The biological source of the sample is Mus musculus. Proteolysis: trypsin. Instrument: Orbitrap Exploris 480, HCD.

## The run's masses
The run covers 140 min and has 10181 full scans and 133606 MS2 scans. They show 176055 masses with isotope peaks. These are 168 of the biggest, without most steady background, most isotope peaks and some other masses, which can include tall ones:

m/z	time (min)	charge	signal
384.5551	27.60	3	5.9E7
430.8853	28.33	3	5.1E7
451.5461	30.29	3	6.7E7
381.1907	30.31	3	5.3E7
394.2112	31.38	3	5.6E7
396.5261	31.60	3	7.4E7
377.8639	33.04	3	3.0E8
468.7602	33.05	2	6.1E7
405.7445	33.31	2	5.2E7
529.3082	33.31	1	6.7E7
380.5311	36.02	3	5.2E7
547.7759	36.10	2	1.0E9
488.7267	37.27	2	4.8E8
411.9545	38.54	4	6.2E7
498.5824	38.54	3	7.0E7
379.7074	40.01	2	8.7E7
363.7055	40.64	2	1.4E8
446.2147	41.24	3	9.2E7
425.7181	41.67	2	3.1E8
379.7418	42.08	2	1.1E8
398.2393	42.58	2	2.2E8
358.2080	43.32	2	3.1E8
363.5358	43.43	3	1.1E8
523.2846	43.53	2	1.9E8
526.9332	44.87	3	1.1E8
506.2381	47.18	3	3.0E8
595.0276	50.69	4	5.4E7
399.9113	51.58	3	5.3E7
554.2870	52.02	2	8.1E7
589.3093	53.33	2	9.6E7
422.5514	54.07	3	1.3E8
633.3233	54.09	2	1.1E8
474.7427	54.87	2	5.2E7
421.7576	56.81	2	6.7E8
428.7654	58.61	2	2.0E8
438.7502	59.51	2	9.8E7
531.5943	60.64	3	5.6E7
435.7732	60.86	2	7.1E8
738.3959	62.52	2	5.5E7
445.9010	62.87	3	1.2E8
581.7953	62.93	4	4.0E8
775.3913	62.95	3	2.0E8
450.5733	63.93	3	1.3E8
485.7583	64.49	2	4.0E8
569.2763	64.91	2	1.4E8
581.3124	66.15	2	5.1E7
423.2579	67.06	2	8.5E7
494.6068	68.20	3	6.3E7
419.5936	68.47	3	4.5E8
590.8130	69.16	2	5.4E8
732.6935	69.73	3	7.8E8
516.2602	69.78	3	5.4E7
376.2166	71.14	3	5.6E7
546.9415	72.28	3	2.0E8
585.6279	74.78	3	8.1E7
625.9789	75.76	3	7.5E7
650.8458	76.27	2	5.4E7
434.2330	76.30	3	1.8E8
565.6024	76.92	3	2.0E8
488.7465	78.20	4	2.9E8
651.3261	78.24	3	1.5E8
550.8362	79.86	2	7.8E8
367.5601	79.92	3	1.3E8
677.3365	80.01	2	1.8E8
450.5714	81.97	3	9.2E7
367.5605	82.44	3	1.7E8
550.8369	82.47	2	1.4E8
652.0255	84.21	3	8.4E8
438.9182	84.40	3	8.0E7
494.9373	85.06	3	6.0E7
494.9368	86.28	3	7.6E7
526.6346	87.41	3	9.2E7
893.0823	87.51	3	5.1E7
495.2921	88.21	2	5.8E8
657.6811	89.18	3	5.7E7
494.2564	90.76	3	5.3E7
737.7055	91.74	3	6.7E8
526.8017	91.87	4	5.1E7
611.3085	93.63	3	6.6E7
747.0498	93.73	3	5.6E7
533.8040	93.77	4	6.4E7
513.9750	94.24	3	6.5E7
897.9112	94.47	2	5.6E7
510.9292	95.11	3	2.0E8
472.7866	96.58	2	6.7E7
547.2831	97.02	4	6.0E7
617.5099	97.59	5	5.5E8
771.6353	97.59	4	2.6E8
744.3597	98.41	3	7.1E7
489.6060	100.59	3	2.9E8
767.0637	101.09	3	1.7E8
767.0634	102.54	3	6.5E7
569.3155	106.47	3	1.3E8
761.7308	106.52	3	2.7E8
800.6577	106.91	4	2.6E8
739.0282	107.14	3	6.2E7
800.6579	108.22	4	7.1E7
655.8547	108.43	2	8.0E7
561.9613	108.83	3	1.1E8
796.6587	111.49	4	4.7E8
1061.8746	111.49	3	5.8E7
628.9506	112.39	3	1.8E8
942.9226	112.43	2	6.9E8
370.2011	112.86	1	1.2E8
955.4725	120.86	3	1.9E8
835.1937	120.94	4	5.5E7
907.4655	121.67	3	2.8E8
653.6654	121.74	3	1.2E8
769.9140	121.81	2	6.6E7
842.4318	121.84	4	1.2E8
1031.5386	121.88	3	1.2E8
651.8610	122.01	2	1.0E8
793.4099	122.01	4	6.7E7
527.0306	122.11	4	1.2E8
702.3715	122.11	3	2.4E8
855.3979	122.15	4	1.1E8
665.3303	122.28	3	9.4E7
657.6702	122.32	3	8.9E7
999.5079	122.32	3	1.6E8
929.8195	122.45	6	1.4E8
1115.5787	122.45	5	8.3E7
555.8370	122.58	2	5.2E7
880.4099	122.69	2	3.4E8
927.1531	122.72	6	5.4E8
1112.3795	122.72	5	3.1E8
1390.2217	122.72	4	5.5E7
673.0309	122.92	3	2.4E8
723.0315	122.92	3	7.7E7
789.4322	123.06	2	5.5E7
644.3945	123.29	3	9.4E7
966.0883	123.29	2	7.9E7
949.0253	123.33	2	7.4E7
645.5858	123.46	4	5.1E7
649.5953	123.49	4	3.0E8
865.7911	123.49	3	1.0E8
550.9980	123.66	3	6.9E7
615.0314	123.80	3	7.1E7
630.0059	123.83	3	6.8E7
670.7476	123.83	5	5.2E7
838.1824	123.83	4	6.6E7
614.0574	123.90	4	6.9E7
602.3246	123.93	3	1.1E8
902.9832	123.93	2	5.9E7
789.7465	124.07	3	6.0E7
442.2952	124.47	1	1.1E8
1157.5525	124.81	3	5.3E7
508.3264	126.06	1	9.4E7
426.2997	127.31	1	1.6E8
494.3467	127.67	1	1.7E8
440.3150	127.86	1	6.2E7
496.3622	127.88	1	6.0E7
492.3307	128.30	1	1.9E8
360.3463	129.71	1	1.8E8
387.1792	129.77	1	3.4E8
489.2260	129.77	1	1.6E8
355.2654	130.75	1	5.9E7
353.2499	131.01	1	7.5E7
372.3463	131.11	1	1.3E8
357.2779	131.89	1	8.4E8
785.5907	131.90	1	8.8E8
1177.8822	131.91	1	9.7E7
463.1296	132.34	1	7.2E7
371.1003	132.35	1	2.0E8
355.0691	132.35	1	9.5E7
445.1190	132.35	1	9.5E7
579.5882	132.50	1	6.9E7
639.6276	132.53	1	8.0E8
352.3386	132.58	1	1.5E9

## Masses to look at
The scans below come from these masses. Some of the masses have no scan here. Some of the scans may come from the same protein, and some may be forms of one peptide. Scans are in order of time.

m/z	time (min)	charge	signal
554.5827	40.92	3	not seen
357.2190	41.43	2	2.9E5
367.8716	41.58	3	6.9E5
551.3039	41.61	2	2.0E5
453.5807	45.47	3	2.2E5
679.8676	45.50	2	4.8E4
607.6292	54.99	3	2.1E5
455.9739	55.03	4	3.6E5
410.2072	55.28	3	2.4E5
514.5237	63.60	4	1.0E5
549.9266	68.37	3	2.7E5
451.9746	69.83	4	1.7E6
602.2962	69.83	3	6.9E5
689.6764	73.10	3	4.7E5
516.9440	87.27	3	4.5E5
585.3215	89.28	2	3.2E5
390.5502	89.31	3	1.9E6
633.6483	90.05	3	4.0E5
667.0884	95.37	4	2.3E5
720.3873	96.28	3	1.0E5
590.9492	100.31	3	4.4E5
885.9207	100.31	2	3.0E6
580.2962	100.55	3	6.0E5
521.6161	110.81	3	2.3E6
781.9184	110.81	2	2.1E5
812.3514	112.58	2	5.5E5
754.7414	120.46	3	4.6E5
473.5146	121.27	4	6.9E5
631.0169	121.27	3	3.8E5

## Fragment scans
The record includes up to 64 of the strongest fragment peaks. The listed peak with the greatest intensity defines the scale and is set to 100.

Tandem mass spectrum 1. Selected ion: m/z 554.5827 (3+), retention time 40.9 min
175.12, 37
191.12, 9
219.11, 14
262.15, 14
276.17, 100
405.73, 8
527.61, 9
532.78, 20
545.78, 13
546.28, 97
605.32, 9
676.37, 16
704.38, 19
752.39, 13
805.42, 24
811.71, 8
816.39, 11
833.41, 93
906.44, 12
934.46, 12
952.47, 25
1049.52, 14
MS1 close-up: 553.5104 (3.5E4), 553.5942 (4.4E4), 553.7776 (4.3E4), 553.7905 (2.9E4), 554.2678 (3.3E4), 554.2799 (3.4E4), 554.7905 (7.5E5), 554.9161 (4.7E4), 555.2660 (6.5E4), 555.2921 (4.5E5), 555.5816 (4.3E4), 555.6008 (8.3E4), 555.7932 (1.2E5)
Leading candidate: no peptide assigned

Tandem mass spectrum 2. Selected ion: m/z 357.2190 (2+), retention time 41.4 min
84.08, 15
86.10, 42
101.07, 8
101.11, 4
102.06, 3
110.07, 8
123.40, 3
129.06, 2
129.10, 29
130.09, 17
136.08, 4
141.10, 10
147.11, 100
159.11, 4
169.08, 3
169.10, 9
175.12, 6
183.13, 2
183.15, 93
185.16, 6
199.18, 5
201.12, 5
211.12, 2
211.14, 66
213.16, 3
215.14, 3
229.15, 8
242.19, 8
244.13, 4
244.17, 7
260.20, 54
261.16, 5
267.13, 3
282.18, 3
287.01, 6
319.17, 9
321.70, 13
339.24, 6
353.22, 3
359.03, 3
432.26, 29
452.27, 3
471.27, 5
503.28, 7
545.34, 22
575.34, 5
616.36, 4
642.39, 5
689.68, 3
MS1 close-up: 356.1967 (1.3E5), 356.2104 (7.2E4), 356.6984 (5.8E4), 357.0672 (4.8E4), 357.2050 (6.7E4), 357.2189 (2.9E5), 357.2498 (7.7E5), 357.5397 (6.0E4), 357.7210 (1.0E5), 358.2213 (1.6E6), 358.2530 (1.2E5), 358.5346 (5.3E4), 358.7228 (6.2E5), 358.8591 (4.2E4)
Leading candidate: APLLGSR
Reliability: 0.95
Protein: Solute carrier family 15 member 4 (Slc15a4, Q91W98)
Marked peaks:
L/I immonium	86.10
a2	141.10
b2	169.10
y1	175.12
b3	282.18
y3	319.17
y6++	321.70
y4	432.26
y5	545.34
y6	642.39

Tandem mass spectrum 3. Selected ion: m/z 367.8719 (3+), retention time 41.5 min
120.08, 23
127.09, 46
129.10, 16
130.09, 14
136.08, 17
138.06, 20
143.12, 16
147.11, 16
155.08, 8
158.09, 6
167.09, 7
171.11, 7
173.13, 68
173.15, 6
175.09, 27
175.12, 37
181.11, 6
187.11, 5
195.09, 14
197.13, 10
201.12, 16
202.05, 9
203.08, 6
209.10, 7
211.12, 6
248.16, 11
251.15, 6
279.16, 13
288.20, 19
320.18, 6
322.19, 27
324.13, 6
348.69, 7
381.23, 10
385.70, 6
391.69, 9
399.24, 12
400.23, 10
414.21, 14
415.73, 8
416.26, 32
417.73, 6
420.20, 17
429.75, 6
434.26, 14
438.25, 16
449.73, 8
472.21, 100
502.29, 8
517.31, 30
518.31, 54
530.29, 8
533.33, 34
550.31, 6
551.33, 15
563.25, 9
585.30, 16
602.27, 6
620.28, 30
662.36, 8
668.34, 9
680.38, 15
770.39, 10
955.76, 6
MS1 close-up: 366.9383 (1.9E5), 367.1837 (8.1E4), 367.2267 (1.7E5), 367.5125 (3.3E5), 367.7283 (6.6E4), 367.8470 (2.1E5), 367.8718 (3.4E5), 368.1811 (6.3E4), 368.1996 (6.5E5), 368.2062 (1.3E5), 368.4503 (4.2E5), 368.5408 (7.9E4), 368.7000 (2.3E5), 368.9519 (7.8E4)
Leading candidate: AREDITQLR
Reliability: 0.99
Protein: Caspase-8 (Casp8, O89110)
Marked peaks:
y1-NH3	158.09
y1	175.12
b2-NH3	211.12
y2	288.20
y3-NH3	399.24
y3	416.26
b4	472.21
y4	517.31
b5	585.30
b6-H2O	668.34
Likely interfering peptide: AMAM(ox)ELGPHK (3+, m/z 367.51): y1 147.11, b2 203.08, y3 381.23, y4 438.25, y5 551.33, y6 680.38

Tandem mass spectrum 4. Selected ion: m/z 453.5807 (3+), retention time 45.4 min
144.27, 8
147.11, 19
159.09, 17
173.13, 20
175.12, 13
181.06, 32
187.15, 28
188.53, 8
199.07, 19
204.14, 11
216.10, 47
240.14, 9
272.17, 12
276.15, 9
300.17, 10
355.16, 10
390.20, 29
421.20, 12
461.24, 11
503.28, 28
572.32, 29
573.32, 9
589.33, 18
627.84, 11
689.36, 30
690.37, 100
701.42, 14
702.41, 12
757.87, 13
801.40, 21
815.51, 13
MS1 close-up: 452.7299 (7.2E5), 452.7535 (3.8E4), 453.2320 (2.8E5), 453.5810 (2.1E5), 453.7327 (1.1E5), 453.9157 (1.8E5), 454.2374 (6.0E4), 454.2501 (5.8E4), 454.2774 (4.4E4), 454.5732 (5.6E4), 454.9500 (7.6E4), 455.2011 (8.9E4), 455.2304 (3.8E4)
Leading candidate: SQAEQLLKQEGK
Reliability: 0.99
Protein: Tyrosine-protein kinase BTK (Btk, P35991)
Marked peaks:
y1	147.11
b2-NH3	199.07
y2	204.14
b2	216.10
y4	461.24
y10++	572.32
y5	589.33
y11-NH3++	627.84
y6	702.41
y7	815.51

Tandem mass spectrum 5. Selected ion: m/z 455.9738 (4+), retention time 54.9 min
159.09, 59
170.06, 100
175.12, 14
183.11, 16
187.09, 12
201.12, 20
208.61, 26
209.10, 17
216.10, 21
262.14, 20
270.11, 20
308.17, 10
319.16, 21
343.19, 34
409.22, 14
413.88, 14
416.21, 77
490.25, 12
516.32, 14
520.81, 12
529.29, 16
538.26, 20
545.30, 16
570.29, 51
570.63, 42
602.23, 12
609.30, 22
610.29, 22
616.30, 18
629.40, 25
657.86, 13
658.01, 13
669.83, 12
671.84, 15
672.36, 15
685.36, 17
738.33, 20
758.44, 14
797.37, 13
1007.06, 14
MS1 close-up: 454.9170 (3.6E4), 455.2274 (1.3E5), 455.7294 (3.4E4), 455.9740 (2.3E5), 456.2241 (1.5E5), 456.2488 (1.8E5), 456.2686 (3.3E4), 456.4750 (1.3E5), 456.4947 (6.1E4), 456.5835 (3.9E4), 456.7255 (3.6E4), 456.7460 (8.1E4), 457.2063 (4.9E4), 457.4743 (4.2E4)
Leading candidate: WEVDEM(ox)KETKLPGDK
Reliability: 0.90
Protein: Calnexin (Canx, P35564)
Marked peaks:
W immonium	159.09
y4++	208.61
y2	262.14
internal PGD	270.11
y3	319.16
y4	416.21
y5	529.29
y7	758.44

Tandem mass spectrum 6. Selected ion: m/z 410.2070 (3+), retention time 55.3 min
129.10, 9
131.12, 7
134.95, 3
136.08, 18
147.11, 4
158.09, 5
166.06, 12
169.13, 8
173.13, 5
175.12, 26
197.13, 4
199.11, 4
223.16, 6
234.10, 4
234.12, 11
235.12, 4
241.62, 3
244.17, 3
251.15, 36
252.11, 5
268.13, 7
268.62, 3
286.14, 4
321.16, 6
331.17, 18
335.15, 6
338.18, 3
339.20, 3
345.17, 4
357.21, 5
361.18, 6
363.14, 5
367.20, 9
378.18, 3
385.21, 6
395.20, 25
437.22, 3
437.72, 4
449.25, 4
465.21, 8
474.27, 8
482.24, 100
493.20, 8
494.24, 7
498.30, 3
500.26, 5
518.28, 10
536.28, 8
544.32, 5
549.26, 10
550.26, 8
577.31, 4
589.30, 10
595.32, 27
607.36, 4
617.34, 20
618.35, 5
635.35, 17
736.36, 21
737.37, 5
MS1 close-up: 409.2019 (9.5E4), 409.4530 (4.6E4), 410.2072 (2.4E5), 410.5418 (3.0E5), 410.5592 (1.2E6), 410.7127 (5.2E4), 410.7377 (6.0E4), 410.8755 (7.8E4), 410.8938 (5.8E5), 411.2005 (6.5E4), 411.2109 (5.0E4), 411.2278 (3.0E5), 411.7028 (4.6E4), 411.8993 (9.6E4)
Leading candidate: LQGGHFDLADR
Reliability: 0.99
Protein: WD repeat and FYVE domain-containing protein 3 (Wdfy3, Q6VNB8)
Marked peaks:
y1-NH3	158.09
y1	175.12
b4-H2O	338.18
y3	361.18
b7++	378.18
y7++	437.22
y4	474.27
y9++	494.24
y10-H2O++	549.26
y5	589.30
y6	736.36
Likely interfering peptide: IHPTSVISGYR (3+, m/z 410.56): b2 251.15, y3 395.20, b4 449.25, y4 482.24, b5 536.28, y5 595.32, b6 635.35

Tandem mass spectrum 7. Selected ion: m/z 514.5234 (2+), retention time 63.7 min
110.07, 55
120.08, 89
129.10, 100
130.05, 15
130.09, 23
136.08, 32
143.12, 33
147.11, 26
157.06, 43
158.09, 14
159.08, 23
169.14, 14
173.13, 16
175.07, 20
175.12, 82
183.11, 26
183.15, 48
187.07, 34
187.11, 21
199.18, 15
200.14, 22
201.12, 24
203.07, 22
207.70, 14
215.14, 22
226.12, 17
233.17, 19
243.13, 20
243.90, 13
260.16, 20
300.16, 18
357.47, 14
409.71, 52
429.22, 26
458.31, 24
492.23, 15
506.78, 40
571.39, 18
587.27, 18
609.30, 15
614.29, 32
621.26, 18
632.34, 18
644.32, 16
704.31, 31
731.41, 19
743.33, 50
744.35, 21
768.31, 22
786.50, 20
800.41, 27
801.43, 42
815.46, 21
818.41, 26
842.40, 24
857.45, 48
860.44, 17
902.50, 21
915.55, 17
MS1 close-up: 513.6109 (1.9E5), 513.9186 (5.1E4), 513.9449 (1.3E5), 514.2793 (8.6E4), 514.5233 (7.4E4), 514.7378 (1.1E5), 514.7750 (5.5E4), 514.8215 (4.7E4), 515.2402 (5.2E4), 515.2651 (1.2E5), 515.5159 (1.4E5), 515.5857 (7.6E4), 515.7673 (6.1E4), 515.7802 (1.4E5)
Leading candidate: no confident match

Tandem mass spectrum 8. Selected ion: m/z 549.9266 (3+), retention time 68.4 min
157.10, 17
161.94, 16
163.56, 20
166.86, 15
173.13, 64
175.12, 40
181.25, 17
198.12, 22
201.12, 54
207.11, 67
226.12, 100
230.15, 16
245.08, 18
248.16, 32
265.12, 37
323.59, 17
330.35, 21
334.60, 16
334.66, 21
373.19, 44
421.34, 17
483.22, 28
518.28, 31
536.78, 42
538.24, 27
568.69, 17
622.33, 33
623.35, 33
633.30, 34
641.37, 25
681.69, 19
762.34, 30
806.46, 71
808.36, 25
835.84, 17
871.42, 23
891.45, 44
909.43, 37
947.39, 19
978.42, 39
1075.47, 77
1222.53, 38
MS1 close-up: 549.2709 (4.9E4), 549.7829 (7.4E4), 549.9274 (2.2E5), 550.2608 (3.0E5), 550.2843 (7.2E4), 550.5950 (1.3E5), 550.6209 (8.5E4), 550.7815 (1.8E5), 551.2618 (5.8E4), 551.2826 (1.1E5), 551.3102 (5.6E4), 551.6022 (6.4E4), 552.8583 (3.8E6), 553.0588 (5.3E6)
Leading candidate: LSPQFPSEEDSFHK
Reliability: 0.99
Protein: Translation initiation factor eIF2B subunit beta (Eif2b2, Q99LD9)
Marked peaks:
a2	173.13
b2	201.12
internal PQF	373.19
y12+++	483.22
y4	518.28
y9++	538.24
y5	633.30
y6	762.34
y8	978.42
y9	1075.47
y10	1222.53

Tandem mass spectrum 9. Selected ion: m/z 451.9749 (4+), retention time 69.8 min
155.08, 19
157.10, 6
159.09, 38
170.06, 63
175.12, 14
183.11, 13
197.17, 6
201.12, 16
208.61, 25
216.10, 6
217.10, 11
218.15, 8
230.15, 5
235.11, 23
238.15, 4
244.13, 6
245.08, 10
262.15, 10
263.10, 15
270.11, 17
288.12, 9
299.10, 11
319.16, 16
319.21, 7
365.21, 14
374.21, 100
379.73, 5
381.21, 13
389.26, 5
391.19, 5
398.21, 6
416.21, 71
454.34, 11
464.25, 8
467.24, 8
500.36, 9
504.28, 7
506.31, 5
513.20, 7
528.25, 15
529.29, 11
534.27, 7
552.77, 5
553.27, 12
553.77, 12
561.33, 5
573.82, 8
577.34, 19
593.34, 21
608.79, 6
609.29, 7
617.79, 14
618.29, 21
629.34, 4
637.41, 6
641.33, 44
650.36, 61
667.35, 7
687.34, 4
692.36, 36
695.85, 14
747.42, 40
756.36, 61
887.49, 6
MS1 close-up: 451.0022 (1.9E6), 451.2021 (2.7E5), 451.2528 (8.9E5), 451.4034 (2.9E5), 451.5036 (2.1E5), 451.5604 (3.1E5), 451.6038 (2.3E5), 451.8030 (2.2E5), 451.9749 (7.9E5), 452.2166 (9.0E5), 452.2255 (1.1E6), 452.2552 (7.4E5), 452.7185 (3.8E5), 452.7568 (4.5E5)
Against scan 5, this peptide measures about 16.00 Da lighter. The peaks in common include that scan's y2, y3, y4, y4++ and y5.
Leading candidate: WEVDEMKETKLPGDK
Reliability: 0.99
Protein: Calnexin (Canx, P35564)
Marked peaks:
W immonium	159.09
y4++	208.61
y2-H2O	244.13
y2	262.15
y3	319.16
y7++	379.73
y4-H2O	398.21
y4	416.21
y5	529.29
y10++	573.82
y11-H2O++	629.34
y12-NH3++	687.34
y12++	695.85
y8	887.49

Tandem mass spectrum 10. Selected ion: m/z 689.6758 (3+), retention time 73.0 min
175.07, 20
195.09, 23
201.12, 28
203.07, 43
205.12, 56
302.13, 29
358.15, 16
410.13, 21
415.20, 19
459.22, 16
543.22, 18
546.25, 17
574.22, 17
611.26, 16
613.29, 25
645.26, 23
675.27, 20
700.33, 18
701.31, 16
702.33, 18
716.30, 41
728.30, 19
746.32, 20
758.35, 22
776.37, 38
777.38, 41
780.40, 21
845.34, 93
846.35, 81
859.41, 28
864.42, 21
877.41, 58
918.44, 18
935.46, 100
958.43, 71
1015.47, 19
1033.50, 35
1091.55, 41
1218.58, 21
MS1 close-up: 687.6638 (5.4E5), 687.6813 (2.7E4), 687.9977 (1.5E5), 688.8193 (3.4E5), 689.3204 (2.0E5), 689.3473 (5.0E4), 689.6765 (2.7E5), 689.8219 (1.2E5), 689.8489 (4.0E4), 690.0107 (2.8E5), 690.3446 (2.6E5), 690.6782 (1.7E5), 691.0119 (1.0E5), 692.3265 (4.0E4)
Leading candidate: EERSVPTAYRMSGSPGVSR as its M+1 isotope
Reliability: 0.60
Protein: Splicing factor, suppressor of white-apricot homolog (Sfswap, Q3USH5), if the peptide is right
Marked peaks:
b3	415.20
b14++	776.37
y9-H2O	859.41
y9	877.41
b9-H2O	1015.47
b9	1033.50

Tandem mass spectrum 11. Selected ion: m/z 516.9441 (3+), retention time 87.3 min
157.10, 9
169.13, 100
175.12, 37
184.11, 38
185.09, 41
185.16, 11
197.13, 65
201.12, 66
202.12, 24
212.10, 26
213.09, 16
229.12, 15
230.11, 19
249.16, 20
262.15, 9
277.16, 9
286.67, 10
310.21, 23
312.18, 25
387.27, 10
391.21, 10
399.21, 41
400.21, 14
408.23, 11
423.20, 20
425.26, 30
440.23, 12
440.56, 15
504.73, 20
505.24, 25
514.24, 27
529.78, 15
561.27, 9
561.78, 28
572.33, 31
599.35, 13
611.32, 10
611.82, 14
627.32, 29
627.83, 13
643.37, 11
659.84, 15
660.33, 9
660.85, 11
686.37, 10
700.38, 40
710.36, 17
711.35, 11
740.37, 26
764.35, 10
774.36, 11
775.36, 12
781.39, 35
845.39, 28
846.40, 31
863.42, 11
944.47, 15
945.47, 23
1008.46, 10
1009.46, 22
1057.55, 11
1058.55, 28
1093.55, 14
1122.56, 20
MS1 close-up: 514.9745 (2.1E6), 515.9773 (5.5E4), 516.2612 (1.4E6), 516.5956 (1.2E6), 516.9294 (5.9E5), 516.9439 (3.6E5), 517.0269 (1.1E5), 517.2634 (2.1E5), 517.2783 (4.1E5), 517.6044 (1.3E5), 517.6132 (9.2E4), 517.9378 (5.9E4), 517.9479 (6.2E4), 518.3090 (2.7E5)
Leading candidate: DIVKETYGAFLHR
Reliability: 0.99
Protein: Exocyst complex component 7 (Exoc7, O35250)
Marked peaks:
y1	175.12
a2	201.12
b2	229.12
y4++	286.67
y2	312.18
y3-NH3	408.23
y3	425.26
y4	572.33
y10++	611.32
y10++ 13C	611.82
y5	643.37
y11++	660.85
b6	686.37
y6	700.38
y9	1093.55
Likely interfering peptide: QTPVLYAM(ox)LDHSR (3+, m/z 516.26): b2 230.11, y2 262.15, y3 399.21, y4 514.24, y6 774.36, y7 845.39, y8 1008.46

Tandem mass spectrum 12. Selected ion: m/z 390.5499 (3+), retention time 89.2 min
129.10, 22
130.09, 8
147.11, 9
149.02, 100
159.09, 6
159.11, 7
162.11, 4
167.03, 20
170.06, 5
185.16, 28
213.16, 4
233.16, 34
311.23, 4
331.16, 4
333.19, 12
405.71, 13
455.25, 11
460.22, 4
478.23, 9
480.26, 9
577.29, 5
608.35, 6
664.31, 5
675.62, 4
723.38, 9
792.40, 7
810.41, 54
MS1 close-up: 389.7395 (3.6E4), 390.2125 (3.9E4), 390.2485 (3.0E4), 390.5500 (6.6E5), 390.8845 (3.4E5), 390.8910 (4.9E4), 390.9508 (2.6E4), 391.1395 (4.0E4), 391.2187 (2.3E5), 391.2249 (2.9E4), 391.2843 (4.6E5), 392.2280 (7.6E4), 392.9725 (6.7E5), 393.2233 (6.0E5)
Leading candidate: FLVSDKFWK
Reliability: 0.99
Protein: Dipeptidyl peptidase 2 (Dpp7, Q9ET22)
Marked peaks:
y1-H2O	129.10
y1-NH3	130.09
y1	147.11
W immonium	159.09
internal LV-CO	185.16
internal LV	213.16
a2	233.16
internal SDK	331.16
y2	333.19
y6++	405.71
y7++	455.25
internal SDKF	478.23
y3	480.26
y4	608.35
y5	723.38
y6-H2O	792.40
y6	810.41

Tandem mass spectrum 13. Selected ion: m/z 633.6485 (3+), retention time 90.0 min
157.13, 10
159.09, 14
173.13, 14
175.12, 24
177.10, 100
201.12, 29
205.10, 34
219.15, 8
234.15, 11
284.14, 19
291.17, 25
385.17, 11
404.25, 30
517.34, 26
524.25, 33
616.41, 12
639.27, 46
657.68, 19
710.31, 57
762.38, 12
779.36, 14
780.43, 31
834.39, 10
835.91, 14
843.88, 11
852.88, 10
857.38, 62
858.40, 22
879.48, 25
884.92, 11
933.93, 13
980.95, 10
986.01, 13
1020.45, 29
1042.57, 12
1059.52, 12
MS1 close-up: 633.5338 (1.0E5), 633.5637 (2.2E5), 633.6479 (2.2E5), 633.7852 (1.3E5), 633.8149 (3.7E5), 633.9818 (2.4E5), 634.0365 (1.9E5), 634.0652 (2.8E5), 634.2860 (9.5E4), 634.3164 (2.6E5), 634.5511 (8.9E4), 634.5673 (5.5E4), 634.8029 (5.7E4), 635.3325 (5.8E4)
Leading candidate: KAPVPTGEVYFADSFDR
Reliability: 0.90
Protein: Calnexin (Canx, P35564)
Marked peaks:
y1	175.12
internal PTGE	385.17
y4	524.25
y5	639.27
y6	710.31
b8	780.43
y7	857.38
y8	1020.45
b10	1042.57

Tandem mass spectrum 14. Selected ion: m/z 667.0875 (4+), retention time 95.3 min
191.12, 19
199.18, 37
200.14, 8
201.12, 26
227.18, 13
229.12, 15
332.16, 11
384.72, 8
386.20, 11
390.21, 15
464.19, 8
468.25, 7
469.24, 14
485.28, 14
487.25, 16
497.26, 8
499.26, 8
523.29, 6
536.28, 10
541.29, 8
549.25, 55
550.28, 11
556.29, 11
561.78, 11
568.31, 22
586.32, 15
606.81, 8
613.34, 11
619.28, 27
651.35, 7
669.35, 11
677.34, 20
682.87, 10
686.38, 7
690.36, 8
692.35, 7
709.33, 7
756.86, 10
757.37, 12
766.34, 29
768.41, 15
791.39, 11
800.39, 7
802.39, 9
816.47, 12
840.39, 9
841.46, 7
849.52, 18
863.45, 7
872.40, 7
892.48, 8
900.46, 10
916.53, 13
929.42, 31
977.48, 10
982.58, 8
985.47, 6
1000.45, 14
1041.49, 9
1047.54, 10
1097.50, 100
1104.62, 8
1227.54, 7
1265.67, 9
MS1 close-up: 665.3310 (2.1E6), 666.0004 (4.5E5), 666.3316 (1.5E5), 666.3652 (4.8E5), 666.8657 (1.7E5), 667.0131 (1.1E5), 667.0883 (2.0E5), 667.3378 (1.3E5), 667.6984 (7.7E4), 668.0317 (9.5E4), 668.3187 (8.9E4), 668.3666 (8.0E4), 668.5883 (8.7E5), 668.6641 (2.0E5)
Leading candidate: LLPGGHDLLVAHNTWNSYQNM(ox)LR
Reliability: 0.90
Protein: Putative phospholipase B-like 2 (Plbd2, Q3TCN2)
Marked peaks:
a2	199.18
b2	227.18
y5-CH4SO	613.34
y5	677.34
b7	690.36
y6	840.39
b9	916.53
y8-CH4SO	977.48
y8	1041.49
y9	1227.54

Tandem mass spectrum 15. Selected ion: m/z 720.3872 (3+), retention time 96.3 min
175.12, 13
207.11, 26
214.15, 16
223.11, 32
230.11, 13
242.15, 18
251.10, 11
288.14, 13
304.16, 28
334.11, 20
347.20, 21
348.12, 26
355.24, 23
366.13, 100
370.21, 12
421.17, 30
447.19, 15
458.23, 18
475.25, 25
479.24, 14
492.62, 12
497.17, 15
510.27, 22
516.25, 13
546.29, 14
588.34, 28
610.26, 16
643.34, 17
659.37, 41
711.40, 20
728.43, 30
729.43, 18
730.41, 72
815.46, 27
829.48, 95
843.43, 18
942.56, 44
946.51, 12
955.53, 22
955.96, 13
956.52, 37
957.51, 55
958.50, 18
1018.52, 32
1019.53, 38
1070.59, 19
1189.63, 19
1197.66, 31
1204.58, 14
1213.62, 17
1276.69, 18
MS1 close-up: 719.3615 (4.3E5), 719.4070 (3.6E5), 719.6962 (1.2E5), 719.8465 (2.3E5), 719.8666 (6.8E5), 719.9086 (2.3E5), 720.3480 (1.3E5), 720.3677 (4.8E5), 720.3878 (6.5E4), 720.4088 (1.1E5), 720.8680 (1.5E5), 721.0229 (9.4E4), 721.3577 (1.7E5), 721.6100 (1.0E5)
Leading candidate: no peptide assigned
Seems to contain ions of: YSDMIVAAIQAEK (2+, m/z 719.87): b2 251.10, y3 347.20, b3 366.13, y4 475.25, b4 497.17, y5 588.34, y6 659.37, y7 730.41, y8 829.48, y9 942.56

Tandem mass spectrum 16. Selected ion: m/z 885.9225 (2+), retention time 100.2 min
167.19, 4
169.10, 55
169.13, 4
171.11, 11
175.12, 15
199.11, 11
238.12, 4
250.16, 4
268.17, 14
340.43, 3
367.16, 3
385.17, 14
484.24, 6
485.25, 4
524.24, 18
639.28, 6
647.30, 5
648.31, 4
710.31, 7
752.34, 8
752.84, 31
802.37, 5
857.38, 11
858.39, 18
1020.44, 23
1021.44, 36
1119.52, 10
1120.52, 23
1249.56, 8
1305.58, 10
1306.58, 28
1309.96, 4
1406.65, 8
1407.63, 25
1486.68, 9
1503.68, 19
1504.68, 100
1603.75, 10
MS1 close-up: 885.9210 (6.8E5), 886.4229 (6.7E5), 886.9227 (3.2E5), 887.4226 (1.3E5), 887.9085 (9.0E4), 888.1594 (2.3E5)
Compared with scan 13, the neutral mass is about 128.09 Da lighter. The peaks in common include scan 13's y1, y4, y5, y6, y7 and y8.
Leading candidate: APVPTGEVYFADSFDR
Reliability: 0.99
Protein: Calnexin (Canx, P35564)
Marked peaks:
b2	169.10
y1	175.12
b3-H2O	250.16
b3	268.17
internal PTGE	385.17
internal PTGEV	484.24
y4	524.24
y5	639.28
y6	710.31
y13++	752.34
y7	857.38
y8	1020.44
y9	1119.52
y11	1305.58
y13	1503.68

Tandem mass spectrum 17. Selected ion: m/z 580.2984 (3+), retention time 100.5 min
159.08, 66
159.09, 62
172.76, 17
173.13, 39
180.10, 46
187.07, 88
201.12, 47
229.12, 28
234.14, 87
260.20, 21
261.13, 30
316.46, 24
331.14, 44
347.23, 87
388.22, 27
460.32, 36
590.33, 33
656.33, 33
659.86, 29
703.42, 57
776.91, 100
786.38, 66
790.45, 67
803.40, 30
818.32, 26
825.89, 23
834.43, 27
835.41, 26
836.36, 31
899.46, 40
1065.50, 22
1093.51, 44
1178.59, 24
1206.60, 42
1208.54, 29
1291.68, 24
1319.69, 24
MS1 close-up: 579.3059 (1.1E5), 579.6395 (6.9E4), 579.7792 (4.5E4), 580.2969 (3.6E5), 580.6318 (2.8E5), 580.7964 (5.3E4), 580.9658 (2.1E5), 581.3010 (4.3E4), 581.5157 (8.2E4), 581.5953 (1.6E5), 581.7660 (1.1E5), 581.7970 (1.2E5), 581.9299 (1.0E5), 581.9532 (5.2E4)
Leading candidate: ADSFDRGSLSGWILSK
Reliability: 0.99
Protein: Calnexin (Canx, P35564)
Marked peaks:
a2	159.08
W immonium	159.09
internal SL-CO	173.13
b2	187.07
internal SL	201.12
y2	234.14
internal SGW	331.14
y3	347.23
y4	460.32
y12++	659.86
y6	703.42
y14++	776.91
y7	790.45
y15++	834.43
b8	836.36
a11	1065.50
b11	1093.51

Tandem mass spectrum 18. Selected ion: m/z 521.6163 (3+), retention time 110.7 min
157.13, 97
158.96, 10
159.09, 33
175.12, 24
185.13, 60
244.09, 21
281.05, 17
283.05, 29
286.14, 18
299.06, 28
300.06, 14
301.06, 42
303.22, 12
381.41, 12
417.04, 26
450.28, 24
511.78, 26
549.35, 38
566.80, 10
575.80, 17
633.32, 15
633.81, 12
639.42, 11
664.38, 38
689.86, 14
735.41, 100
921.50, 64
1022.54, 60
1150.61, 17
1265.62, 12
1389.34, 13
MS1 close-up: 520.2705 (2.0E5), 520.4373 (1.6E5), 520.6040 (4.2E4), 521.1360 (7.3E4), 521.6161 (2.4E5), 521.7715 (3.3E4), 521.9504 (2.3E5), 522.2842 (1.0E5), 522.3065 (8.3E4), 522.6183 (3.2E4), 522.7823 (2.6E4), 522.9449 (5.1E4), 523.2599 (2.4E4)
Leading candidate: LALDGATWADVFKR
Reliability: 0.99
Protein: Putative phospholipase B-like 2 (Plbd2, Q3TCN2)
Marked peaks:
a2	157.13
W immonium	159.09
y1	175.12
b2	185.13
internal DGA	244.09
internal LDG	286.14
y2	303.22
y3	450.28
y8++	511.78
y4	549.35
y10-H2O++	566.80
y10++	575.80
y11++	633.32
y5	664.38
y12++	689.86
y6	735.41
y7	921.50
y8	1022.54
y10	1150.61
y11	1265.62

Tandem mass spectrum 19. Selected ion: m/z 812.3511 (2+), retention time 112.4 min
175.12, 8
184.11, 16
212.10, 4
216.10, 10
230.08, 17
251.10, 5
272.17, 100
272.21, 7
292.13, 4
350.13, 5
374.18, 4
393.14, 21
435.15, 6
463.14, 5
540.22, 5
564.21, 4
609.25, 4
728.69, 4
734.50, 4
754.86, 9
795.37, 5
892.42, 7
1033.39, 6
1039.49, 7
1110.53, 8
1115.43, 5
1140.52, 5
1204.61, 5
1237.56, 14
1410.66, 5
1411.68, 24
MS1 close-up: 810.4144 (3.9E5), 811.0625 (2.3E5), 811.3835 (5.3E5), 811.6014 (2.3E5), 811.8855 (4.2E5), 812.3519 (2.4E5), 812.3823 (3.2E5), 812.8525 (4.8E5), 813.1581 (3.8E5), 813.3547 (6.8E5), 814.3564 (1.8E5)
Leading candidate: no reliable match

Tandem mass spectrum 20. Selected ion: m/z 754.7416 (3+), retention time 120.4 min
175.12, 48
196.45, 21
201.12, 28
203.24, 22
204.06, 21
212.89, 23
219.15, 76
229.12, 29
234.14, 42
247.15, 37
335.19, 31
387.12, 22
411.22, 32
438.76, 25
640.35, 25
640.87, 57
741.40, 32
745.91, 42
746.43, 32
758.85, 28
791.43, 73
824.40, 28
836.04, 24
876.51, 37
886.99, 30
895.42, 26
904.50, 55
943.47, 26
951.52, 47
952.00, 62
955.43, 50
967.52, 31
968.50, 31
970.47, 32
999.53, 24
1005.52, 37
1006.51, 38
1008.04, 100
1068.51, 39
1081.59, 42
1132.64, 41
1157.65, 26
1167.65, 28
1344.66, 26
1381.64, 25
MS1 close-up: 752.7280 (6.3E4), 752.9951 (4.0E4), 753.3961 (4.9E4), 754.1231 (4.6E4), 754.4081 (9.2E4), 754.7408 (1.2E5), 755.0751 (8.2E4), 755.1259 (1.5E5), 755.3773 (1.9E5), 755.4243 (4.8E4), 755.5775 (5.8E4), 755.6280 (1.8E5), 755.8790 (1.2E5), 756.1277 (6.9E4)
Leading candidate: no confident match

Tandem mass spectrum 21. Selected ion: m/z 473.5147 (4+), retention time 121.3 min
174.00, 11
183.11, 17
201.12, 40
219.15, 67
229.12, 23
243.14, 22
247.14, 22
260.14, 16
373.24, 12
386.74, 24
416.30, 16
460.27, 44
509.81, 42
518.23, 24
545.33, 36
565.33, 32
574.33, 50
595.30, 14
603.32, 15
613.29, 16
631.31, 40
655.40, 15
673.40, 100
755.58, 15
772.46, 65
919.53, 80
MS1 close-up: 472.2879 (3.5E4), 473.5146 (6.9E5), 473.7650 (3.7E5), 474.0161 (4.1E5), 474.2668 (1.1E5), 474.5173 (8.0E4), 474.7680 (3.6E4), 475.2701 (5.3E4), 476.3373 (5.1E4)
Leading candidate: MKEEIIEVFVQELRK
Reliability: 0.99
Protein: Vasodilator-stimulated phosphoprotein (Vasp, P70460)
Marked peaks:
internal EV-CO	201.12
internal VF-CO	219.15
internal EV	229.12
internal EI	243.14
internal VF	247.14
b2	260.14
y6++	386.74
y3	416.30
y7++	460.27
y8++	509.81
b4	518.23
y9-H2O++	565.33
y9++	574.33
a5	603.32
b5-H2O	613.29
b5	631.31
y5-H2O	655.40
y5	673.40
y6	772.46
y7	919.53

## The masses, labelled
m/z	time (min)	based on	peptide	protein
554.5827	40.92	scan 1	unknown	-
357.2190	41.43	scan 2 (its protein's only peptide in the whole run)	APLLGSR	Slc15a4 (rests on one peptide)
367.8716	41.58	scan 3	AREDITQLR	Casp8
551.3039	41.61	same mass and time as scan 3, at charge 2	AREDITQLR	Casp8
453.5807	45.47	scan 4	SQAEQLLKQEGK	Btk
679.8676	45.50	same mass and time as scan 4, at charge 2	SQAEQLLKQEGK	Btk
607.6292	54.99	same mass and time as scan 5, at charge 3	WEVDEM(ox)KETKLPGDK	Canx
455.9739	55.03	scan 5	WEVDEM(ox)KETKLPGDK	Canx
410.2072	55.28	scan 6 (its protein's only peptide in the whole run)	LQGGHFDLADR	Wdfy3 (rests on one peptide)
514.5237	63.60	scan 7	unknown	-
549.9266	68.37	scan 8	LSPQFPSEEDSFHK	Eif2b2
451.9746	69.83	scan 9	WEVDEMKETKLPGDK	Canx
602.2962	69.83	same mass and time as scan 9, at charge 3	WEVDEMKETKLPGDK	Canx
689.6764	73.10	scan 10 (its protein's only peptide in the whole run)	EERSVPTAYRMSGSPGVSR as its M+1 isotope (uncertain)	Sfswap, if the peptide is right (rests on one peptide)
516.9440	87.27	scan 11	DIVKETYGAFLHR	Exoc7
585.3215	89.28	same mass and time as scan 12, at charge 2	FLVSDKFWK	Dpp7
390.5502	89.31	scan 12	FLVSDKFWK	Dpp7
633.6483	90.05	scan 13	KAPVPTGEVYFADSFDR	Canx
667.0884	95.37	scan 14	LLPGGHDLLVAHNTWNSYQNM(ox)LR	Plbd2
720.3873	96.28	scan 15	unknown	-
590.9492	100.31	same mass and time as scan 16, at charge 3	APVPTGEVYFADSFDR	Canx
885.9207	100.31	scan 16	APVPTGEVYFADSFDR	Canx
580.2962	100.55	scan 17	ADSFDRGSLSGWILSK	Canx
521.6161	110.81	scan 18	LALDGATWADVFKR	Plbd2
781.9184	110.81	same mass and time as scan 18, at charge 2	LALDGATWADVFKR	Plbd2
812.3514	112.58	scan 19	unknown	-
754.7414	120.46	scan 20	unknown	-
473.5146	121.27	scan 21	MKEEIIEVFVQELRK	Vasp
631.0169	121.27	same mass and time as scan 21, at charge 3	MKEEIIEVFVQELRK	Vasp

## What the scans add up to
- Scans 5, 9, 13, 16 and 17: 4 peptides of Calnexin (Canx, P35564). These scans cover residues 62-88 and 105-119 of its 591 residues.
- Scans 14 and 18: 2 peptides of Putative phospholipase B-like 2 (Plbd2, Q3TCN2). These scans cover residues 255-277 and 360-373 of its 594 residues.